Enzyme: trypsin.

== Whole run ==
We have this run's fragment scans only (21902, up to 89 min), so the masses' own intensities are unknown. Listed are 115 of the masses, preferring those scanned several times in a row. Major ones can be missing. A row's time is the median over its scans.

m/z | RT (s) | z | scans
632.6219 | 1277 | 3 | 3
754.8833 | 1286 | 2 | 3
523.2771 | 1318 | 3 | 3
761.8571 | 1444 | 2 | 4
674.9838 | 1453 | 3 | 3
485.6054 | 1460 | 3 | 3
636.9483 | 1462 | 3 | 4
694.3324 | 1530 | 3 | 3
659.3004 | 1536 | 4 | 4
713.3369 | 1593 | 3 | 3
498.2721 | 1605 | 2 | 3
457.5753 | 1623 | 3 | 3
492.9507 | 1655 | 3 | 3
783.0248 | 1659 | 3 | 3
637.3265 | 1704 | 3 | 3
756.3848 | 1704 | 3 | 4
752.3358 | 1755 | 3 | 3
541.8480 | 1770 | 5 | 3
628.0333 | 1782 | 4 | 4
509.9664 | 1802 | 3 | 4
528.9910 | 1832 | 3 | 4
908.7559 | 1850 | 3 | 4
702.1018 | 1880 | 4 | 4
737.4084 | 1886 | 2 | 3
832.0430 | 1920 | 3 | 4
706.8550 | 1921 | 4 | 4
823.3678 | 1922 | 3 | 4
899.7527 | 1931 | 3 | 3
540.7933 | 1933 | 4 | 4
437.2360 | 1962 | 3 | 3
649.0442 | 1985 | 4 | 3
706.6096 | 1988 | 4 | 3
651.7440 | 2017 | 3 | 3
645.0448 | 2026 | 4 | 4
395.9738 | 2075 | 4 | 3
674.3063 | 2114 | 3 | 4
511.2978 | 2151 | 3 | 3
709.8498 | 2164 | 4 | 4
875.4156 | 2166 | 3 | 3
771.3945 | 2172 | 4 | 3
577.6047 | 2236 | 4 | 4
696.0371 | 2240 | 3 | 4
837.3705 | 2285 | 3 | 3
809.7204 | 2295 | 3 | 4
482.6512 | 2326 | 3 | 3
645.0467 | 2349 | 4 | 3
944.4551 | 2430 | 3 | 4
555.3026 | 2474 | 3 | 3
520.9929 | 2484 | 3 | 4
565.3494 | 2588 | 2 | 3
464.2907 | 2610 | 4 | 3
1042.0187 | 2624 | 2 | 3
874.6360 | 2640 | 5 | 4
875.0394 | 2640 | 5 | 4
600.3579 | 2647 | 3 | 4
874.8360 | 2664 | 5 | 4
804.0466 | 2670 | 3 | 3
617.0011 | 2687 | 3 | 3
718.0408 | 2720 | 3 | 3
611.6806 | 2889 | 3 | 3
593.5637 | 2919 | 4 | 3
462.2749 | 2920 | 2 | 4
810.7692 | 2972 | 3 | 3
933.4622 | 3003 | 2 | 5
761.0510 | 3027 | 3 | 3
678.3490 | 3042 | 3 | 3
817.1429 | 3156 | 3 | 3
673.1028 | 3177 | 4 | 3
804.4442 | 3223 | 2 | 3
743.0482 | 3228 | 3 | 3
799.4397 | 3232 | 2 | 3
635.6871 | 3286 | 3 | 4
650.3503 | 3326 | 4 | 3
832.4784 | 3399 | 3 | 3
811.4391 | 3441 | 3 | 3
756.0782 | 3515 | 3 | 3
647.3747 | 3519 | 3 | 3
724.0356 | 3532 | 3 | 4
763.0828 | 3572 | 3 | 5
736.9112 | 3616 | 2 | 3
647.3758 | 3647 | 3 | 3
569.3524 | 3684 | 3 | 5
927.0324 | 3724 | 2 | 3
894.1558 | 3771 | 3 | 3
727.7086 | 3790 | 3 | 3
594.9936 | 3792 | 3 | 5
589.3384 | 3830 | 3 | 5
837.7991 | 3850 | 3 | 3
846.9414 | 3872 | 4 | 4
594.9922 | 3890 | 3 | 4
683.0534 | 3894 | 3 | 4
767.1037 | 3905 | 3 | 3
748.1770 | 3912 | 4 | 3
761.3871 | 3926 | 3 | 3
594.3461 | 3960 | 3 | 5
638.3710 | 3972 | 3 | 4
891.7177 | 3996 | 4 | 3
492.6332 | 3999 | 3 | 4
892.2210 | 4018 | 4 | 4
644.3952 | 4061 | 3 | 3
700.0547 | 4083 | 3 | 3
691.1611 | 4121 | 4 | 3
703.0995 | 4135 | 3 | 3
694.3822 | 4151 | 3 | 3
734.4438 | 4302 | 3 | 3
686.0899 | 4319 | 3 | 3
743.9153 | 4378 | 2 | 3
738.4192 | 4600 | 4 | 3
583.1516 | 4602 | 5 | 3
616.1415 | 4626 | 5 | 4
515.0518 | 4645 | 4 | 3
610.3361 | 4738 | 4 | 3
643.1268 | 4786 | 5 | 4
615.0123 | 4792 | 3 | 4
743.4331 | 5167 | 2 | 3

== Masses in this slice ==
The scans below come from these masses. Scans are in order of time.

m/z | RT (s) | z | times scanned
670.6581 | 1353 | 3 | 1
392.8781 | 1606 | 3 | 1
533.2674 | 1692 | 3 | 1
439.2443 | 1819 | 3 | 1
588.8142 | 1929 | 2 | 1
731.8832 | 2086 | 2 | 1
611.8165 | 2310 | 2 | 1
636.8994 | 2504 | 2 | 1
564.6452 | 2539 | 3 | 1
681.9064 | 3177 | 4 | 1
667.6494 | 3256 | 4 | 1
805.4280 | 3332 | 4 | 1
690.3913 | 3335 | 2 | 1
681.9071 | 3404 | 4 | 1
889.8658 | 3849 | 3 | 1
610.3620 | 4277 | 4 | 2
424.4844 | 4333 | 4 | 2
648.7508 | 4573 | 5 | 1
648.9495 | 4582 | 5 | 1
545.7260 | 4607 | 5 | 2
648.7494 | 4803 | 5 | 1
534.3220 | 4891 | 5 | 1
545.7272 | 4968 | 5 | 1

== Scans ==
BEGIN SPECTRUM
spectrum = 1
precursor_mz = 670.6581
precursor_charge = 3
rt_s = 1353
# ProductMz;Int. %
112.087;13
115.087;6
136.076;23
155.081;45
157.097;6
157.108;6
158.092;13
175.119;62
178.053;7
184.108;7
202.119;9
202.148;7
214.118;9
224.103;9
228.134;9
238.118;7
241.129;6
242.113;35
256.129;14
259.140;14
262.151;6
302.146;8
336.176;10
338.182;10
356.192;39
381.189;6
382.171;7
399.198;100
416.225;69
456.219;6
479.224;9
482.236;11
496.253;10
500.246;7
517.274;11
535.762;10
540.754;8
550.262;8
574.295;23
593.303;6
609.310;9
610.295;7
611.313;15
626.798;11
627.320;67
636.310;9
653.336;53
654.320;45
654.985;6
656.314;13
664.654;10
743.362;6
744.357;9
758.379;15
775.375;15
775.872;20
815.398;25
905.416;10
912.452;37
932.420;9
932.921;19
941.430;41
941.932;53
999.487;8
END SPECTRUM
Rank 1: no confident match

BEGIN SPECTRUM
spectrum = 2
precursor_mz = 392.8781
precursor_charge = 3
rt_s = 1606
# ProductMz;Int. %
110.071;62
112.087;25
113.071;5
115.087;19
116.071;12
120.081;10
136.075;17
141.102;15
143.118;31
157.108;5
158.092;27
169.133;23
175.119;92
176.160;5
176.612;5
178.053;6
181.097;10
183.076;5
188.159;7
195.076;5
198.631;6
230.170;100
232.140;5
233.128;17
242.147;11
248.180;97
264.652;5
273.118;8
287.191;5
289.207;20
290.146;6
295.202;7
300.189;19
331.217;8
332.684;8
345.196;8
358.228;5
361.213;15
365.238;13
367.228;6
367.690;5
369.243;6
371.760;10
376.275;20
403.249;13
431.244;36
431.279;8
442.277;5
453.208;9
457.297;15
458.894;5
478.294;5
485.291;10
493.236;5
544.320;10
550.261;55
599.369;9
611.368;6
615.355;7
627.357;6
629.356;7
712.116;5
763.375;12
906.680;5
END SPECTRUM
Rank 1: [TMT6plex]-GGSPVPYDR
Confidence in the match: 0.99
Annotated peaks:
| m/z | ion |
|---|---|
| 230.17 | intact tag |
| 175.12 | y1 |
| 550.26 | y4 |
| 431.24 | b3 |
| 158.09 | y1-NH3 |
| 112.09 | Imm-R-NH3 |
| 136.08 | Imm-Y |
| 403.25 | a3 |
| 453.21 | y3 |
| 273.12 | y2-NH3 |
| 290.15 | y2 |
| 157.11 | y1-H2O |
| 287.19 | b1 |

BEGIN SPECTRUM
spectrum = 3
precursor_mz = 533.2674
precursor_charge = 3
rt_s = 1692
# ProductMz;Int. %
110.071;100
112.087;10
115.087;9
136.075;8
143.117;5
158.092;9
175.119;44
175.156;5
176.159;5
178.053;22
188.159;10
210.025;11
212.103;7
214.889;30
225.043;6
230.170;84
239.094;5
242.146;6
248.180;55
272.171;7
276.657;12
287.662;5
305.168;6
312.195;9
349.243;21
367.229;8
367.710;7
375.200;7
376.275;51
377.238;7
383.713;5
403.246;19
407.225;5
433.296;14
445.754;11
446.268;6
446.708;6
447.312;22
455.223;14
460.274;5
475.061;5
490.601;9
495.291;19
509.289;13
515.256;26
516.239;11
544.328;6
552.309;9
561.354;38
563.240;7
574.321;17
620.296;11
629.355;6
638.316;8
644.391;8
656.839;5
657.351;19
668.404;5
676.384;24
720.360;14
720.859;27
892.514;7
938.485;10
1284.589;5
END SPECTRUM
Rank 1: [TMT6plex]-FM[Oxidation]NM[Oxidation]HDNAK[TMT6plex]
Confidence in the match: 0.99
Annotated peaks:
| m/z | ion |
|---|---|
| 110.07 | Imm-H |
| 230.17 | intact tag |
| 376.28 | y1 |
| 561.35 | y3 |
| 676.38 | y4 |
| 447.31 | y2 |
| 349.24 | a1 |
| 574.32 | b3-CH4SO |
| 638.32 | b3 |
| 377.24 | b1 |
| 544.33 | y3-NH3 |
| 407.23 | y5++ |
| 460.27 | b2-CH4SO |

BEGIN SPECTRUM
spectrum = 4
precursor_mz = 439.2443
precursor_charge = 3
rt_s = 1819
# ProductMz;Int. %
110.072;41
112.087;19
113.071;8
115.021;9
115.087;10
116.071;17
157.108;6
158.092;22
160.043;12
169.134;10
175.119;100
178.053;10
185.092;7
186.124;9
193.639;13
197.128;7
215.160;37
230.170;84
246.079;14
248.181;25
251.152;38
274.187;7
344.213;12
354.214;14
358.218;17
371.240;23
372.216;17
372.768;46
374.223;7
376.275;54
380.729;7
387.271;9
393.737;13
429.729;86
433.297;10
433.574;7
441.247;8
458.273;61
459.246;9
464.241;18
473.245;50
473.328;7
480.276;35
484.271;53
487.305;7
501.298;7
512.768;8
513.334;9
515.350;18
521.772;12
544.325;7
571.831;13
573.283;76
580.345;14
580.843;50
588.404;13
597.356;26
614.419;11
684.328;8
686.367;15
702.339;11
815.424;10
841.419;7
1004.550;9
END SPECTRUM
Rank 1: [TMT6plex]-RDLEDSPVR
Confidence in the match: 0.99
Annotated peaks:
| m/z | ion |
|---|---|
| 175.12 | y1 |
| 429.73 | b5++ |
| 230.17 | intact tag |
| 458.27 | y4 |
| 484.27 | b2-NH3 |
| 473.25 | b6++ |
| 251.15 | b2++ |
| 597.36 | b3-NH3 |
| 371.24 | y3 |
| 158.09 | y1-NH3 |
| 112.09 | Imm-R-NH3 |
| 464.24 | b6-H2O++ |
| 372.22 | b4++ |
| 354.21 | y3-NH3 |
| 193.64 | b1++ |
| 521.77 | b7++ |
| 702.34 | y6 |
| 169.13 | PV-CO internal |
| 815.42 | y7 |
| 186.12 | y3++ |
| 441.25 | y4-NH3 |
| 512.77 | b7-H2O++ |
| 684.33 | y6-H2O |
| 501.30 | b2 |
| 197.13 | PV internal |
| 274.19 | y2 |
| 841.42 | b5-NH3 |
| 185.09 | SP internal |
| 157.11 | y1-H2O |

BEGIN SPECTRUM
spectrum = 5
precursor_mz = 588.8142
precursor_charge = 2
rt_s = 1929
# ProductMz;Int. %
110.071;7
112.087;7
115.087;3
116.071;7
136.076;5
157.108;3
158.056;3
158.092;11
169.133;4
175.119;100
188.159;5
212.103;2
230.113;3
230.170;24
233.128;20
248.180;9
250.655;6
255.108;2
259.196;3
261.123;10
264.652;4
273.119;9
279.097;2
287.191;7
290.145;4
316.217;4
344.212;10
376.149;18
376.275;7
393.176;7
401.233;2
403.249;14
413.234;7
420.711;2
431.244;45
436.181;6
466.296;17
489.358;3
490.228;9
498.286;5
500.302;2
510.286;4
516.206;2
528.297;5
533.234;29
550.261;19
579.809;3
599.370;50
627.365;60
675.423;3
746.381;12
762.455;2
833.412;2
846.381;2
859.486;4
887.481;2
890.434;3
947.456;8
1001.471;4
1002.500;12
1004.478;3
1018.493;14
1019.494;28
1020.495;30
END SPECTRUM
Same neutral mass as scan 2, at another charge, but 5 min later. Shared peaks include scan 2's b1, b3, y1, y2 and y4.
Rank 1: [TMT6plex]-GGSPVPYDR
Confidence in the match: 0.99
Annotated peaks:
| m/z | ion |
|---|---|
| 175.12 | y1 |
| 627.37 | b5 |
| 599.37 | a5 |
| 431.24 | b3 |
| 533.23 | y4-NH3 |
| 230.17 | intact tag |
| 233.13 | PY-CO internal |
| 550.26 | y4 |
| 376.15 | PYD internal |
| 403.25 | a3 |
| 1002.50 | b8 |
| 746.38 | y6 |
| 158.09 | y1-NH3 |
| 261.12 | PY internal |
| 344.21 | b2 |
| 273.12 | y2-NH3 |
| 287.19 | b1 |
| 413.23 | b3-H2O |
| 112.09 | Imm-R-NH3 |
| 436.18 | y3-NH3 |
| 528.30 | b4 |
| 136.08 | Imm-Y |
| 510.29 | b4-H2O |
| 290.15 | y2 |
| 859.49 | a7 |
| 316.22 | a2 |
| 259.20 | a1 |
| 890.43 | y8 |
| 157.11 | y1-H2O |
| 579.81 | precursor-H2O++ |
| 833.41 | y7 |
| 500.30 | a4 |
| 887.48 | b7 |
| 279.10 | YD internal |

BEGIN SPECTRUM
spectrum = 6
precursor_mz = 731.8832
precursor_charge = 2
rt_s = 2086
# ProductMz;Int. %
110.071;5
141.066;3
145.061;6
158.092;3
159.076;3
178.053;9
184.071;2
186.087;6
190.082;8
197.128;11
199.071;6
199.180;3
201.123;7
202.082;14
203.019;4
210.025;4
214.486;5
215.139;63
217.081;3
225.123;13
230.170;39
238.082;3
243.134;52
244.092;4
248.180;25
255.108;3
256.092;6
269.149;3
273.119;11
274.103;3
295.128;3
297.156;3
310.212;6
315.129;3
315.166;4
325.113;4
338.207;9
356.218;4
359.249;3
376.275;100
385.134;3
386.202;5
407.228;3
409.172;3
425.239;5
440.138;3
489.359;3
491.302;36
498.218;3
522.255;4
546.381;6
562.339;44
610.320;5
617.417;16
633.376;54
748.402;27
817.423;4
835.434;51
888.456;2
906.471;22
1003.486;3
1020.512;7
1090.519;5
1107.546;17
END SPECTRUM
Rank 1: ELISNASDAADK[TMT6plex]
Confidence in the match: 0.99
Annotated peaks:
| m/z | ion |
|---|---|
| 376.28 | y1 |
| 215.14 | a2 |
| 633.38 | y4 |
| 243.13 | b2 |
| 835.43 | y6 |
| 562.34 | y3 |
| 230.17 | intact tag |
| 491.30 | y2 |
| 748.40 | y5 |
| 906.47 | y7 |
| 1107.55 | y9 |
| 202.08 | SN internal |
| 225.12 | b2-H2O |
| 273.12 | SNA internal |
| 338.21 | b3-H2O |
| 201.12 | IS internal |
| 1020.51 | y8 |
| 256.09 | ASD-H2O internal |
| 186.09 | NA internal |
| 425.24 | b4-H2O |
| 1090.52 | y9-NH3 |
| 386.20 | ISNA internal |
| 610.32 | b6-H2O |
| 315.17 | ISN internal |
| 817.42 | y6-H2O |
| 356.22 | b3 |
| 274.10 | ASD internal |
| 297.16 | ISN-H2O internal |
| 159.08 | AS internal |
| 255.11 | SNA-H2O internal |
| 158.09 | NA-CO internal |
| 1003.49 | y8-NH3 |
| 141.07 | AS-H2O internal |
| 359.25 | y1-NH3 |
| 888.46 | y7-H2O |
| 184.07 | SN-H2O internal |

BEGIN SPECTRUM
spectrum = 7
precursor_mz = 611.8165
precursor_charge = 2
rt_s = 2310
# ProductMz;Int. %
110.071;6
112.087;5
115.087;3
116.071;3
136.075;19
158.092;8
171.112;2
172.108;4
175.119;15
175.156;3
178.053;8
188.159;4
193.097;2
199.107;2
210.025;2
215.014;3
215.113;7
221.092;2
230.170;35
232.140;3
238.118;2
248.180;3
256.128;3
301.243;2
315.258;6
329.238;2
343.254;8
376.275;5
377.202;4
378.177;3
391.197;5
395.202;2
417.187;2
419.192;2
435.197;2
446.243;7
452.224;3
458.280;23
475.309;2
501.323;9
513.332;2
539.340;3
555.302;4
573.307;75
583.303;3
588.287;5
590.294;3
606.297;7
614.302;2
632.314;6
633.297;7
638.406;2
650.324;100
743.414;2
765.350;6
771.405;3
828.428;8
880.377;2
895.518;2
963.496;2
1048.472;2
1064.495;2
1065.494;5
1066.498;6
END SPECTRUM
Rank 1: [TMT6plex]-LDDPTGYGR
Confidence in the match: 0.99
Annotated peaks:
| m/z | ion |
|---|---|
| 650.32 | y6 |
| 573.31 | b3 |
| 230.17 | intact tag |
| 458.28 | b2 |
| 136.08 | Imm-Y |
| 175.12 | y1 |
| 828.43 | b6 |
| 158.09 | y1-NH3 |
| 343.25 | b1 |
| 215.11 | y2-NH3 |
| 633.30 | y6-NH3 |
| 765.35 | y7 |
| 315.26 | a1 |
| 632.31 | y6-H2O |
| 112.09 | Imm-R-NH3 |
| 452.22 | y4 |
| 771.41 | b5 |
| 232.14 | y2 |
| 378.18 | y3-NH3 |
| 256.13 | PTG internal |
| 435.20 | y4-NH3 |
| 199.11 | PT internal |
| 238.12 | PTG-H2O internal |
| 419.19 | PTGY internal |
| 193.10 | GY-CO internal |
| 221.09 | GY internal |
| 171.11 | PT-CO internal |
| 880.38 | y8 |
| 743.41 | a5 |
| 395.20 | y3 |

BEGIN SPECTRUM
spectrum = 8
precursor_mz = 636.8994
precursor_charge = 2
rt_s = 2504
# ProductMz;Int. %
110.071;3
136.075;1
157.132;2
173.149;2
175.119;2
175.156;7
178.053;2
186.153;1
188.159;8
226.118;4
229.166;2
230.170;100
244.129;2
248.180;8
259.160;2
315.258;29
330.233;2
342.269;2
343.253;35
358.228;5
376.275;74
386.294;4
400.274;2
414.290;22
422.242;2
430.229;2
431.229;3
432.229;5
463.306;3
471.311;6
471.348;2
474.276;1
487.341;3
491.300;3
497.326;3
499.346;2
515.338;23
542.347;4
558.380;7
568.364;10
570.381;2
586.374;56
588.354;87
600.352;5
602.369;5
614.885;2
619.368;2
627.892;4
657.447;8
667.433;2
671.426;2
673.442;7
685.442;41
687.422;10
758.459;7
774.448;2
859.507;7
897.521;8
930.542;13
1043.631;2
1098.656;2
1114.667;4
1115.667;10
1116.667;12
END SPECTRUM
Rank 1: [TMT6plex]-IATAVPDK[TMT6plex]
Confidence in the match: 0.99
Annotated peaks:
| m/z | ion |
|---|---|
| 230.17 | intact tag |
| 588.35 | y3 |
| 376.28 | y1 |
| 586.37 | b4 |
| 685.44 | b5 |
| 343.25 | b1 |
| 315.26 | a1 |
| 515.34 | b3 |
| 414.29 | b2 |
| 930.54 | y7 |
| 687.42 | y4 |
| 568.36 | b4-H2O |
| 897.52 | b7 |
| 657.45 | a5 |
| 558.38 | a4 |
| 758.46 | y5 |
| 859.51 | y6 |
| 386.29 | a2 |
| 627.89 | precursor-H2O++ |
| 226.12 | ATA-H2O internal |
| 497.33 | b3-H2O |
| 491.30 | y2 |
| 487.34 | a3 |
| 244.13 | ATA internal |
| 667.43 | b5-H2O |
| 474.28 | y2-NH3 |

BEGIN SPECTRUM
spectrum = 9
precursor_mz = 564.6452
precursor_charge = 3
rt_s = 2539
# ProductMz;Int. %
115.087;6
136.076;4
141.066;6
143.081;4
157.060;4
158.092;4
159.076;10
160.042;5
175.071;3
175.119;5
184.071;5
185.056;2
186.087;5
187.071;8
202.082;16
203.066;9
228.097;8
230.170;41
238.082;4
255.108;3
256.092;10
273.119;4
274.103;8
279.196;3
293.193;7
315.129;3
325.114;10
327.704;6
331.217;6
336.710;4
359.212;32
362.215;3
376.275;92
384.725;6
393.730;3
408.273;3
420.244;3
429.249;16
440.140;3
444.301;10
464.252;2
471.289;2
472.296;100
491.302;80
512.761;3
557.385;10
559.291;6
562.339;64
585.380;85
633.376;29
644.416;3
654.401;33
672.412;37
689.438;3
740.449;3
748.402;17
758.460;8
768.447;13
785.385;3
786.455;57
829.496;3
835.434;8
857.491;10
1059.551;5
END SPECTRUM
Compared with scan 6, this peptide measures about 229.16 Da heavier. Shared peaks include scan 6's y1, y2, y3, y4, y5 and y6. Shifted by that mass: that scan's b2 to 472.30, b3 to 585.38.
Rank 1: [TMT6plex]-ELISNASDAADK[TMT6plex]
Confidence in the match: 0.99
Annotated peaks:
| m/z | ion |
|---|---|
| 472.30 | b2 |
| 376.28 | y1 |
| 585.38 | b3 |
| 491.30 | y2 |
| 562.34 | y3 |
| 786.46 | b5 |
| 230.17 | intact tag |
| 672.41 | b4 |
| 654.40 | b4-H2O |
| 359.21 | b1 |
| 633.38 | y4 |
| 748.40 | y5 |
| 202.08 | SN internal |
| 768.45 | b5-H2O |
| 557.39 | a3 |
| 159.08 | AS internal |
| 444.30 | a2 |
| 857.49 | b6 |
| 256.09 | ASD-H2O internal |
| 203.07 | SD internal |
| 835.43 | y6 |
| 187.07 | DA internal |
| 758.46 | a5 |
| 274.10 | ASD internal |
| 141.07 | AS-H2O internal |
| 115.09 | AA-CO internal |
| 331.22 | a1 |
| 1059.55 | b8 |
| 186.09 | NA internal |
| 184.07 | SN-H2O internal |
| 158.09 | NA-CO internal |
| 273.12 | SNA internal |
| 143.08 | AA internal |
| 829.50 | a6 |
| 255.11 | SNA-H2O internal |
| 175.07 | SD-CO internal |
| 644.42 | a4 |
| 185.06 | SD-H2O internal |

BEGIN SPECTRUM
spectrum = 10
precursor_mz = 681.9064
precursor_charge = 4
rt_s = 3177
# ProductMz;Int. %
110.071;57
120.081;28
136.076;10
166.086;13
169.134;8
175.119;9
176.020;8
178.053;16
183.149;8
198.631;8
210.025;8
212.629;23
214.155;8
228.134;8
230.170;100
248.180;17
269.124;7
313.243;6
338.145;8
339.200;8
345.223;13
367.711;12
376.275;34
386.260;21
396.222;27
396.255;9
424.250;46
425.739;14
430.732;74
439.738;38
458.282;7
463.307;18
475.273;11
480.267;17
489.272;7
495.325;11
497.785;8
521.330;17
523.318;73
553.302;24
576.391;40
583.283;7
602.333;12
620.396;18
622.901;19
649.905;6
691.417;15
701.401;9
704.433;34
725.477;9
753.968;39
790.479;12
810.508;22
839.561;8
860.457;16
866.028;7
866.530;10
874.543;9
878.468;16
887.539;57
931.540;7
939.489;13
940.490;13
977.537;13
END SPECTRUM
Rank 1: [TMT6plex]-H[Carbamidomethyl]VPGGGSVQIVYK[TMT6plex]PVDLSK[TMT6plex]
Confidence in the match: 0.90
Annotated peaks:
| m/z | ion |
|---|---|
| 230.17 | intact tag |
| 430.73 | b7-H2O++ |
| 523.32 | b2 |
| 110.07 | Imm-H |
| 887.54 | y6 |
| 424.25 | b1 |
| 576.39 | y3 |
| 753.97 | y9++ |
| 439.74 | b7++ |
| 376.28 | y1 |
| 704.43 | y8++ |
| 396.22 | b6++ |
| 553.30 | b9++ |
| 212.63 | b1++ |
| 810.51 | y10++ |
| 622.90 | y7++ |
| 463.31 | y2 |
| 620.40 | VYK[TMT6plex] internal |
| 521.33 | YK[TMT6plex] internal |
| 480.27 | b8-H2O++ |
| 860.46 | b7-H2O |
| 878.47 | b7 |
| 691.42 | y4 |
| 977.54 | b8 |
| 367.71 | b5++ |
| 790.48 | y5 |
| 495.33 | a2 |
| 866.53 | y11-NH3++ isotope |
| 136.08 | Imm-Y |
| 874.54 | y11++ |
| 396.26 | a1 |
| 228.13 | VQ internal |
| 339.20 | b4++ |
| 866.03 | y11-NH3++ |
| 489.27 | b8++ |
| 269.12 | PGGG internal |

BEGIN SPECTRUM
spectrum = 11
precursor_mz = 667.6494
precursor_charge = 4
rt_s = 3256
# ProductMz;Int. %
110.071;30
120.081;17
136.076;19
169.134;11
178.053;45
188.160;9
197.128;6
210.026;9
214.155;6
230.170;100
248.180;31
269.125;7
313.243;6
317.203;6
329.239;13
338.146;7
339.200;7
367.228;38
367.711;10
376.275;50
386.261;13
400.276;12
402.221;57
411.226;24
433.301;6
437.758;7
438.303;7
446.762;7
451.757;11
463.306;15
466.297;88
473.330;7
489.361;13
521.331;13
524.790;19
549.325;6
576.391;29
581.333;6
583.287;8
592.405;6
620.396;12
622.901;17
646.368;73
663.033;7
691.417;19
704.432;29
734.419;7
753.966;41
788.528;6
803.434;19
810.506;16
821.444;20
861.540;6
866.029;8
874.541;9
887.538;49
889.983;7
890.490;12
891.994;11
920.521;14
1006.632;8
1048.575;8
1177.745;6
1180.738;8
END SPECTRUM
Relative to scan 10, the neutral mass is about 57.03 Da lighter. The peaks in common include scan 10's y3, y4, y6, y7++, y8++, y9++, y10++ and y11++. Moved by the same mass, divided by the ion's charge: scan 10's b1 to 367.23, b2 to 466.30, b5++ to 339.20, b6++ to 367.71, b7 to 821.44.
Rank 1: [TMT6plex]-HVPGGGSVQIVYK[TMT6plex]PVDLSK[TMT6plex]
Confidence in the match: 0.99
Annotated peaks:
| m/z | ion |
|---|---|
| 230.17 | intact tag |
| 466.30 | b2 |
| 402.22 | b7-H2O++ |
| 376.28 | y1 |
| 887.54 | y6 |
| 753.97 | y9++ |
| 367.23 | b1 |
| 110.07 | Imm-H |
| 704.43 | y8++ |
| 576.39 | y3 |
| 411.23 | b7++ |
| 821.44 | b7 |
| 524.79 | b9++ |
| 136.08 | Imm-Y |
| 691.42 | y4 |
| 803.43 | b7-H2O |
| 622.90 | y7++ |
| 810.51 | y10++ |
| 463.31 | y2 |
| 920.52 | b8 |
| 521.33 | YK[TMT6plex] internal |
| 620.40 | VYK[TMT6plex] internal |
| 451.76 | b8-H2O++ |
| 169.13 | VP-CO internal |
| 367.71 | b6++ |
| 874.54 | y11++ |
| 1048.58 | b9 |
| 866.03 | y11-NH3++ |
| 339.20 | b5++ |
| 438.30 | a2 |
| 734.42 | b6 |
| 269.13 | PGGG internal |
| 197.13 | VP internal |
| 581.33 | b10++ |

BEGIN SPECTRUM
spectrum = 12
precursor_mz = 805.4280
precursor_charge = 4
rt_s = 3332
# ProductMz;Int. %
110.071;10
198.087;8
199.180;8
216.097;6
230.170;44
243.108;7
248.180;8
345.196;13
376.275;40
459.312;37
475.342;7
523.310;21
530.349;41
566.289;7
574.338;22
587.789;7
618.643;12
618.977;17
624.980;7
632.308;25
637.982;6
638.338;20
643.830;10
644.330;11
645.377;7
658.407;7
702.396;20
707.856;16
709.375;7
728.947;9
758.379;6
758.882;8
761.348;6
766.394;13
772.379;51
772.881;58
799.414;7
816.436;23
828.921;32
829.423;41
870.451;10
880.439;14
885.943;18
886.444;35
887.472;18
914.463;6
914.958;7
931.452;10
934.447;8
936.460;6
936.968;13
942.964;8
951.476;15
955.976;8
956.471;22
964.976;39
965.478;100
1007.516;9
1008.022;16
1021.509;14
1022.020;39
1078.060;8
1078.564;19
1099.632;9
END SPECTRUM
Rank 1: [TMT6plex]-DATDEQRQIQEINTGILIANGADM[Oxidation]K[TMT6plex]
Confidence in the match: 0.90
Annotated peaks:
| m/z | ion |
|---|---|
| 772.88 | b11++ isotope |
| 772.38 | b11++ |
| 230.17 | intact tag |
| 829.42 | b12++ isotope |
| 376.28 | y1 |
| 964.98 | b15++ |
| 459.31 | y2-CH4SO |
| 886.44 | b13++ isotope |
| 828.92 | b12++ |
| 632.31 | b4 |
| 816.44 | y6-CH4SO |
| 956.47 | b15-NH3++ |
| 574.34 | y3-CH4SO |
| 523.31 | y2 |
| 702.40 | y5-CH4SO |
| 638.34 | y3 |
| 1078.56 | b17++ isotope |
| 887.47 | y7-CH4SO |
| 885.94 | b13++ |
| 707.86 | b10++ |
| 951.48 | y7 |
| 1021.51 | b16++ |
| 880.44 | y6 |
| 345.20 | b1 |
| 766.39 | y5 |
| 936.97 | b14++ isotope |
| 644.33 | b9++ isotope |
| 643.83 | b9++ |
| 955.98 | b15-H2O++ |
| 934.45 | y7-NH3 |
| 1078.06 | b17++ |
| 709.38 | y4 |
| 243.11 | ANG internal |
| 645.38 | y4-CH4SO |
| 761.35 | b5 |
| 936.46 | b14++ |

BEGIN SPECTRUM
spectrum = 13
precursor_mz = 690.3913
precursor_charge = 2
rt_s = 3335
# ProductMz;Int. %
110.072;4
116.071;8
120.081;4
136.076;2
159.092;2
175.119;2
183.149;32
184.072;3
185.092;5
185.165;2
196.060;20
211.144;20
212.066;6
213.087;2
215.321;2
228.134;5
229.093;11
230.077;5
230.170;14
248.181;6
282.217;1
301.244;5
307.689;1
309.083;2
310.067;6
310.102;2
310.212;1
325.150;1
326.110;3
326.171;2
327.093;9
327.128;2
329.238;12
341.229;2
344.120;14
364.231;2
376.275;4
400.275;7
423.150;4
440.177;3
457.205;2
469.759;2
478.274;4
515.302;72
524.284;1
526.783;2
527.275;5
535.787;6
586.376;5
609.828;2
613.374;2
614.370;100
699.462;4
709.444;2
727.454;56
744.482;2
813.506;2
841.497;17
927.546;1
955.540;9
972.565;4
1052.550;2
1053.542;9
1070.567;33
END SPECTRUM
Rank 1: not identified

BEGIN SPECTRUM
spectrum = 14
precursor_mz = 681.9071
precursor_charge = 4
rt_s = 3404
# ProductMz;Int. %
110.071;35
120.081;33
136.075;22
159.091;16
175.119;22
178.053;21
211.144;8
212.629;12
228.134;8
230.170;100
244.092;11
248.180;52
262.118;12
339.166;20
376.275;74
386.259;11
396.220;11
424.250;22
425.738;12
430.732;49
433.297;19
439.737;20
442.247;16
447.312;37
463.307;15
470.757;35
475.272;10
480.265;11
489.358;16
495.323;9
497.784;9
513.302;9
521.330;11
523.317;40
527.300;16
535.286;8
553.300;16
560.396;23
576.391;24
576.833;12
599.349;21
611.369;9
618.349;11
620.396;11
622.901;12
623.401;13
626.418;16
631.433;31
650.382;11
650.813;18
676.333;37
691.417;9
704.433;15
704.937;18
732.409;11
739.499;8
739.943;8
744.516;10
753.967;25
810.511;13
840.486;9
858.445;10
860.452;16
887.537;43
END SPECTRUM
Same precursor as scan 10, but 4 min later. Recurring here: that scan's y2, y3, y4, y6, y7++, y8++, y9++ and y10++.
Rank 1: [TMT6plex]-H[Carbamidomethyl]VPGGGSVQIVYK[TMT6plex]PVDLSK[TMT6plex]
Confidence in the match: 0.90
Annotated peaks:
| m/z | ion |
|---|---|
| 230.17 | intact tag |
| 376.28 | y1 |
| 430.73 | b7-H2O++ |
| 887.54 | y6 |
| 523.32 | b2 |
| 110.07 | Imm-H |
| 753.97 | y9++ |
| 576.39 | y3 |
| 424.25 | b1 |
| 136.08 | Imm-Y |
| 439.74 | b7++ |
| 704.94 | y8++ isotope |
| 860.45 | b7-H2O |
| 553.30 | b9++ |
| 704.43 | y8++ |
| 463.31 | y2 |
| 810.51 | y10++ |
| 623.40 | y7++ isotope |
| 622.90 | y7++ |
| 212.63 | b1++ |
| 620.40 | VYK[TMT6plex] internal |
| 396.22 | b6++ |
| 480.27 | b8-H2O++ |
| 691.42 | y4 |
| 495.32 | a2 |

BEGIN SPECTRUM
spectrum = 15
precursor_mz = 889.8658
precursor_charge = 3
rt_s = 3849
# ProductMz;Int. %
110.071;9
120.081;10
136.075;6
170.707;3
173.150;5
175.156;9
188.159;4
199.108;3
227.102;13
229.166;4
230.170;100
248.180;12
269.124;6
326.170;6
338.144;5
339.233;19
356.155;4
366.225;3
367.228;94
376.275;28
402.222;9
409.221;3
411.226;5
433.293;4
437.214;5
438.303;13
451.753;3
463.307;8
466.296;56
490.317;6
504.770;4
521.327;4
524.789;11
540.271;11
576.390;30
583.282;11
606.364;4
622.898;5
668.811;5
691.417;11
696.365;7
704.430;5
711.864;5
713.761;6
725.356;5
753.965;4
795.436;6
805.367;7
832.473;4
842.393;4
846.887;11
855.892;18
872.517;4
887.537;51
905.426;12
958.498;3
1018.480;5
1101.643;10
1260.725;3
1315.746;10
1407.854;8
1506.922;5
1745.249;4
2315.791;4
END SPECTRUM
The same neutral mass as scan 11, at another charge, but 10 min later. The peaks in common include that scan's y1, y2, y3, y4, y6, y7++, y8++ and y9++.
Rank 1: [TMT6plex]-HVPGGGSVQIVYK[TMT6plex]PVDLSK[TMT6plex]
Confidence in the match: 0.99
Annotated peaks:
| m/z | ion |
|---|---|
| 230.17 | intact tag |
| 367.23 | b1 |
| 466.30 | b2 |
| 887.54 | y6 |
| 576.39 | y3 |
| 376.28 | y1 |
| 339.23 | a1 |
| 438.30 | a2 |
| 524.79 | b9++ |
| 691.42 | y4 |
| 1101.64 | y17++ |
| 110.07 | Imm-H |
| 402.22 | b7-H2O++ |
| 463.31 | y2 |
| 1407.85 | y8 |
| 136.08 | Imm-Y |
| 269.12 | PGGG internal |
| 704.43 | y8++ |
| 622.90 | y7++ |
| 411.23 | b7++ |
| 1506.92 | y9 |
| 356.16 | PGGGS internal |
| 753.97 | y9++ |
| 521.33 | YK[TMT6plex] internal |
| 451.75 | b8-H2O++ |
| 1260.73 | b11 |

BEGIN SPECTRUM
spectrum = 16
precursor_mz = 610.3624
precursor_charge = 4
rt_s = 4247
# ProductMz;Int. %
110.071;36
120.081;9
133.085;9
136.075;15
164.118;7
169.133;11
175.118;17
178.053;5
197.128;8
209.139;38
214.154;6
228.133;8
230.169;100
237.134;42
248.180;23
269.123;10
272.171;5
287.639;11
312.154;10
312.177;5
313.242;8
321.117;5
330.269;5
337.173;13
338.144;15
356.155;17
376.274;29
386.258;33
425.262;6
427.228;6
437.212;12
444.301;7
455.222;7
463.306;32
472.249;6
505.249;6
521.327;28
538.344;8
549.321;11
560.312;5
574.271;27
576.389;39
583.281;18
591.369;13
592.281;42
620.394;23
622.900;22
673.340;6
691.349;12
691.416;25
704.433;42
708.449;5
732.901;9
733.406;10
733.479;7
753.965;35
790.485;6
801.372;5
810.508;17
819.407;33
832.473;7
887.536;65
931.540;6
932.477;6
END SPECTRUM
Against scan 11, the neutral mass is about 229.15 Da lighter. Shared peaks include that scan's y2, y3, y4, y6, y7++, y8++, y9++ and y10++. Moved by the same mass: that scan's b7 to 592.28.
Rank 1: HVPGGGSVQIVYK[TMT6plex]PVDLSK[TMT6plex]
Confidence in the match: 0.99
Annotated peaks:
| m/z | ion |
|---|---|
| 230.17 | intact tag |
| 887.54 | y6 |
| 592.28 | b7 |
| 237.13 | b2 |
| 704.43 | y8++ |
| 576.39 | y3 |
| 209.14 | a2 |
| 110.07 | Imm-H |
| 753.97 | y9++ |
| 819.41 | b9 |
| 463.31 | y2 |
| 376.27 | y1 |
| 521.33 | YK[TMT6plex] internal |
| 574.27 | b7-H2O |
| 691.42 | y4 |
| 620.39 | VYK[TMT6plex] internal |
| 622.90 | y7++ |
| 810.51 | y10++ |
| 356.16 | PGGGS internal |
| 136.08 | Imm-Y |
| 337.17 | b8-H2O++ |
| 691.35 | b8 |
| 169.13 | VP-CO internal |
| 287.64 | b7-H2O++ |
| 312.15 | PVD internal |
| 269.12 | PGGG internal |
| 228.13 | VQ internal |
| 197.13 | VP internal |
| 455.22 | PGGGSV internal |
| 733.48 | IVYK[TMT6plex] internal |
| 790.49 | y5 |
| 505.25 | b6 |
| 673.34 | b8-H2O |

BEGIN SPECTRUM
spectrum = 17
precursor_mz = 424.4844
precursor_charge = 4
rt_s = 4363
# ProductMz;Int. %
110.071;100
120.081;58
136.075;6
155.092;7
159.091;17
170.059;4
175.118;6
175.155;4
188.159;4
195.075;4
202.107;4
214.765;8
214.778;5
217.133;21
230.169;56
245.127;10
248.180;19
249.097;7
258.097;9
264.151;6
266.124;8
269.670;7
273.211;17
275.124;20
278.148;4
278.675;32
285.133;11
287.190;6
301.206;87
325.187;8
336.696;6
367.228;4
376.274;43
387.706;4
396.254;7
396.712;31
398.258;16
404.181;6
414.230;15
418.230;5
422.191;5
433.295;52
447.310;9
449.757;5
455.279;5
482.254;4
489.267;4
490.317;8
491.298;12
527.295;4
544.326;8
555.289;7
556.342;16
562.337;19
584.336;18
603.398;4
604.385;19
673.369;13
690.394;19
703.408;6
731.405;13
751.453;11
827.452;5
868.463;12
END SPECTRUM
Rank 1: [TMT6plex]-APWFHHQEGK[TMT6plex]
Confidence in the match: 0.99
Annotated peaks:
| m/z | ion |
|---|---|
| 110.07 | Imm-H |
| 301.21 | b1 |
| 120.08 | Imm-F |
| 230.17 | intact tag |
| 433.30 | y2 |
| 376.27 | y1 |
| 275.12 | HH internal |
| 562.34 | y3 |
| 690.39 | y4 |
| 584.34 | b3 |
| 159.09 | Imm-W |
| 273.21 | a1 |
| 398.26 | b2 |
| 556.34 | a3 |
| 414.23 | y5++ |
| 731.41 | b4 |
| 673.37 | y4-NH3 |
| 868.46 | b5 |
| 285.13 | FH internal |
| 544.33 | y3-H2O |
| 266.12 | HQ internal |
| 336.70 | y4-H2O++ |
| 703.41 | a4 |
| 827.45 | y5 |
| 422.19 | FHH internal |

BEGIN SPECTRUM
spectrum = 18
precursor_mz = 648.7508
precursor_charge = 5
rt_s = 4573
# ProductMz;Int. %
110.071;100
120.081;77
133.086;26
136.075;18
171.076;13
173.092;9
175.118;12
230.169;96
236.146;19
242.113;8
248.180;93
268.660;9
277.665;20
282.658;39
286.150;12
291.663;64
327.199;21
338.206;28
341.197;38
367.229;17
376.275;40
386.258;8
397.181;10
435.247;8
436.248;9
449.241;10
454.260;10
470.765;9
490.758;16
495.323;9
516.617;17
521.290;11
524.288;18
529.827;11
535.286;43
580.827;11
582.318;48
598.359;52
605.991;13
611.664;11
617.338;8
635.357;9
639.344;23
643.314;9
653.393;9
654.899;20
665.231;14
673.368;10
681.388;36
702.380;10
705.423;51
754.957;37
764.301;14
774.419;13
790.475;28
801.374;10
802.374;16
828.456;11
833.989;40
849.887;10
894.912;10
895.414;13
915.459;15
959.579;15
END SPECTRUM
Rank 1: [TMT6plex]-HSQVFSTAEDNQSAVTIHVLQGERK[TMT6plex]
Confidence in the match: 0.99
Annotated peaks:
| m/z | ion |
|---|---|
| 110.07 | Imm-H |
| 230.17 | intact tag |
| 120.08 | Imm-F |
| 291.66 | b3++ |
| 598.36 | y8++ |
| 705.42 | y10++ |
| 582.32 | b3 |
| 535.29 | b8-H2O++ |
| 833.99 | y13++ |
| 376.28 | y1 |
| 282.66 | b3-H2O++ |
| 341.20 | b4++ |
| 754.96 | y11++ |
| 681.39 | b4 |
| 790.48 | y12++ |
| 654.90 | y9++ |
| 367.23 | b1 |
| 959.58 | y6 |
| 286.15 | ER internal |
| 529.83 | y7++ |
| 828.46 | b5 |
| 449.24 | b6-H2O++ |
| 454.26 | b2 |
| 436.25 | b2-H2O |
| 173.09 | TA internal |
| 653.39 | a4 |

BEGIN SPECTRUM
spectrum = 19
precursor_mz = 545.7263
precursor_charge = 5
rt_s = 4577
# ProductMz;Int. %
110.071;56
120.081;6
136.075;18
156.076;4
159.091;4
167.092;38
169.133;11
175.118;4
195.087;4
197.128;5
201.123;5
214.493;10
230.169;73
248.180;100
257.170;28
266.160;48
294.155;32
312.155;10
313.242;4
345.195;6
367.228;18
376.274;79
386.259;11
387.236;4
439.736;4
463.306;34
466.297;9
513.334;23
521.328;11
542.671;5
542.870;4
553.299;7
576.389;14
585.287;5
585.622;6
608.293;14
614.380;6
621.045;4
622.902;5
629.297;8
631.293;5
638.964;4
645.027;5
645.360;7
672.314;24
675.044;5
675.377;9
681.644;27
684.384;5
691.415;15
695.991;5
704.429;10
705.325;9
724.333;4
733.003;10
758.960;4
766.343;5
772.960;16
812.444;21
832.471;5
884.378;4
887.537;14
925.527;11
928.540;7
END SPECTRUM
Rank 1: unidentified

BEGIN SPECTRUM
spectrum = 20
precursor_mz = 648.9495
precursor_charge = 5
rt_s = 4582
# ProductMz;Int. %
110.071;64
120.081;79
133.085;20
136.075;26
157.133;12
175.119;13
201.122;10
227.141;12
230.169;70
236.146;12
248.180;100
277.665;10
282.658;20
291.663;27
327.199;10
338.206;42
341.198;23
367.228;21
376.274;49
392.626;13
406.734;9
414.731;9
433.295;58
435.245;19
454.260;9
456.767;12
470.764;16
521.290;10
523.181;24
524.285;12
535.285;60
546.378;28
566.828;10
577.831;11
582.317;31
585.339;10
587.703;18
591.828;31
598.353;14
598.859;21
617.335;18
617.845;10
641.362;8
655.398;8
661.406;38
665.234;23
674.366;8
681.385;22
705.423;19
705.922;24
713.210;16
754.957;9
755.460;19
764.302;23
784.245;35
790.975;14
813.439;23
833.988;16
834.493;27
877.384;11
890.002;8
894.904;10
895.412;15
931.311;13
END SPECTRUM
Rank 1: [TMT6plex]-HSQVFSTAEDNQSAVTIHVLQGERK[TMT6plex] via the M+1 peak
Confidence in the match: 0.85
Other possibilities: none of these, 0.15
Annotated peaks:
| m/z | ion |
|---|---|
| 120.08 | Imm-F |
| 230.17 | intact tag |
| 110.07 | Imm-H |
| 535.29 | b8-H2O++ |
| 376.27 | y1 |
| 582.32 | b3 |
| 291.66 | b3++ |
| 834.49 | y13++ isotope |
| 705.92 | y10++ isotope |
| 341.20 | b4++ |
| 681.39 | b4 |
| 367.23 | b1 |
| 598.86 | y8++ isotope |
| 282.66 | b3-H2O++ |
| 705.42 | y10++ |
| 755.46 | y11++ isotope |
| 833.99 | y13++ |
| 598.35 | y8++ |
| 754.96 | y11++ |
| 414.73 | b5++ |
| 454.26 | b2 |

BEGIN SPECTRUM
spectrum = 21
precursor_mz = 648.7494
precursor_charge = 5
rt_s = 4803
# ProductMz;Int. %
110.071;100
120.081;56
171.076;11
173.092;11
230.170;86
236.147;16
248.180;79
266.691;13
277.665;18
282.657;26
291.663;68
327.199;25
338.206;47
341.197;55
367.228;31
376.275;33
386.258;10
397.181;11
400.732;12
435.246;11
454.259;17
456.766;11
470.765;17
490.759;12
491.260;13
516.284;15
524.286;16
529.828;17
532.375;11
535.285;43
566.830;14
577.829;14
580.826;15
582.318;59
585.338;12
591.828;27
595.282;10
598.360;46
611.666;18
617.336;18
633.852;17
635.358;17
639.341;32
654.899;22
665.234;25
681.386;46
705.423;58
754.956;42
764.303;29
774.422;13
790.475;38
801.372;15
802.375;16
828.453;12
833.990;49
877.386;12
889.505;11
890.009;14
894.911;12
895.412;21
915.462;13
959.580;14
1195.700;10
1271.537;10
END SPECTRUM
The same precursor as scan 18, but 4 min later. Shared peaks include scan 18's y6, y7++, y8++, y9++, y10++, y11++, y12++ and y13++.
Rank 1: [TMT6plex]-HSQVFSTAEDNQSAVTIHVLQGERK[TMT6plex]
Confidence in the match: 0.99
Annotated peaks:
| m/z | ion |
|---|---|
| 110.07 | Imm-H |
| 230.17 | intact tag |
| 291.66 | b3++ |
| 582.32 | b3 |
| 705.42 | y10++ |
| 120.08 | Imm-F |
| 341.20 | b4++ |
| 833.99 | y13++ |
| 681.39 | b4 |
| 598.36 | y8++ |
| 535.29 | b8-H2O++ |
| 754.96 | y11++ |
| 790.48 | y12++ |
| 376.28 | y1 |
| 367.23 | b1 |
| 282.66 | b3-H2O++ |
| 654.90 | y9++ |
| 454.26 | b2 |
| 529.83 | y7++ |
| 890.01 | y14-NH3++ isotope |
| 959.58 | y6 |
| 266.69 | y2++ |
| 828.45 | b5 |
| 889.51 | y14-NH3++ |
| 173.09 | TA internal |
| 532.38 | y2 |
| 1195.70 | y8 |

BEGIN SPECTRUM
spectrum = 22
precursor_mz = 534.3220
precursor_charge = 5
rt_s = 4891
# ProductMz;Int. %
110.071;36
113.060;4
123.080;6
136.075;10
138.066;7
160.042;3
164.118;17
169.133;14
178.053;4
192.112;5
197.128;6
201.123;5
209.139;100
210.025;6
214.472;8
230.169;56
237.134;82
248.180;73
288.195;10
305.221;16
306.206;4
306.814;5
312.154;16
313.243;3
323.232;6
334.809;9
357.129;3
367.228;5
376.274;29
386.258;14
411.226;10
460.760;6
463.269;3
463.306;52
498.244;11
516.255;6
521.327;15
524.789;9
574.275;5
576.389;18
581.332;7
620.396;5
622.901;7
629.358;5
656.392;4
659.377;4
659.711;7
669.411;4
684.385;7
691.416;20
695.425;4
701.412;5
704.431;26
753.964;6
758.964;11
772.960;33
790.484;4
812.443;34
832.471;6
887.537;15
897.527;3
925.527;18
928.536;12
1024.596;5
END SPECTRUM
Same neutral mass as scan 15, in a different charge state, but 17 min later. Recurring here: scan 15's y1, y2, y3, y4, y6, y7++, y8++ and y9++.
Rank 1: [TMT6plex]-HVPGGGSVQIVYK[TMT6plex]PVDLSK[TMT6plex]
Confidence in the match: 0.99
Annotated peaks:
| m/z | ion |
|---|---|
| 230.17 | intact tag |
| 463.31 | y2 |
| 110.07 | Imm-H |
| 376.27 | y1 |
| 704.43 | y8++ |
| 691.42 | y4 |
| 576.39 | y3 |
| 312.15 | PVD internal |
| 887.54 | y6 |
| 136.08 | Imm-Y |
| 411.23 | b7++ |
| 524.79 | b9++ |
| 581.33 | b10++ |
| 622.90 | y7++ |
| 753.96 | y9++ |
| 460.76 | b8++ |
| 367.23 | b1 |
| 620.40 | VYK[TMT6plex] internal |
| 790.48 | y5 |
| 669.41 | K[TMT6plex]PVD internal |
| 695.43 | y8-H2O++ |
| 659.38 | b5-H2O |

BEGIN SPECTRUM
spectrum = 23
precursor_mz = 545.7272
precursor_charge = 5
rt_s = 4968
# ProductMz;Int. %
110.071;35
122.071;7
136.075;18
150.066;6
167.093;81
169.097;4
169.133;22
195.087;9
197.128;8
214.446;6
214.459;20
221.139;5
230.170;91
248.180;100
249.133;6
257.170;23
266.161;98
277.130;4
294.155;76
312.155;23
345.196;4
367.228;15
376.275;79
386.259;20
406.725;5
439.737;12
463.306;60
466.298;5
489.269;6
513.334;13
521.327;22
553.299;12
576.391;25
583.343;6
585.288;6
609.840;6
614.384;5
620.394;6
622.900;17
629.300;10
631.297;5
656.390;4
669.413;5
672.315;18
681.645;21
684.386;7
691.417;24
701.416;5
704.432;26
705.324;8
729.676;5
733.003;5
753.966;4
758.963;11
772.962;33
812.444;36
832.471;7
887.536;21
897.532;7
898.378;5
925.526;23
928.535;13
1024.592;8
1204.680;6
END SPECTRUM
Rank 1: unassigned

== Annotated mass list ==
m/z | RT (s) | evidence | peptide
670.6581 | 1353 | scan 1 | unassigned
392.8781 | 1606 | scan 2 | [TMT6plex]-GGSPVPYDR
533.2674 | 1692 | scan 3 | [TMT6plex]-FM[Oxidation]NM[Oxidation]HDNAK[TMT6plex]
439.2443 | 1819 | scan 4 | [TMT6plex]-RDLEDSPVR
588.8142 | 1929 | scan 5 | [TMT6plex]-GGSPVPYDR
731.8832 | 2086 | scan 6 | ELISNASDAADK[TMT6plex]
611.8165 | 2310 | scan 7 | [TMT6plex]-LDDPTGYGR
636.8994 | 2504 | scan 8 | [TMT6plex]-IATAVPDK[TMT6plex]
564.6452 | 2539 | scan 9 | [TMT6plex]-ELISNASDAADK[TMT6plex]
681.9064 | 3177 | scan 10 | [TMT6plex]-H[Carbamidomethyl]VPGGGSVQIVYK[TMT6plex]PVDLSK[TMT6plex]
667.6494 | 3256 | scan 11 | [TMT6plex]-HVPGGGSVQIVYK[TMT6plex]PVDLSK[TMT6plex]
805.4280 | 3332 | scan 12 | [TMT6plex]-DATDEQRQIQEINTGILIANGADM[Oxidation]K[TMT6plex]
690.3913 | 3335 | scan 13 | unassigned
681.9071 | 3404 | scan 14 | [TMT6plex]-H[Carbamidomethyl]VPGGGSVQIVYK[TMT6plex]PVDLSK[TMT6plex]
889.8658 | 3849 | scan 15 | [TMT6plex]-HVPGGGSVQIVYK[TMT6plex]PVDLSK[TMT6plex]
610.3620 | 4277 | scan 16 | HVPGGGSVQIVYK[TMT6plex]PVDLSK[TMT6plex]
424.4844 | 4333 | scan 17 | [TMT6plex]-APWFHHQEGK[TMT6plex]
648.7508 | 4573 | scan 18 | [TMT6plex]-HSQVFSTAEDNQSAVTIHVLQGERK[TMT6plex]
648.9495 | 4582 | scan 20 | [TMT6plex]-HSQVFSTAEDNQSAVTIHVLQGERK[TMT6plex] via the M+1 peak
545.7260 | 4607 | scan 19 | unassigned
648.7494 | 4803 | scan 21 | [TMT6plex]-HSQVFSTAEDNQSAVTIHVLQGERK[TMT6plex]
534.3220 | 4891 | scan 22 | [TMT6plex]-HVPGGGSVQIVYK[TMT6plex]PVDLSK[TMT6plex]
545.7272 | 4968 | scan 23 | unassigned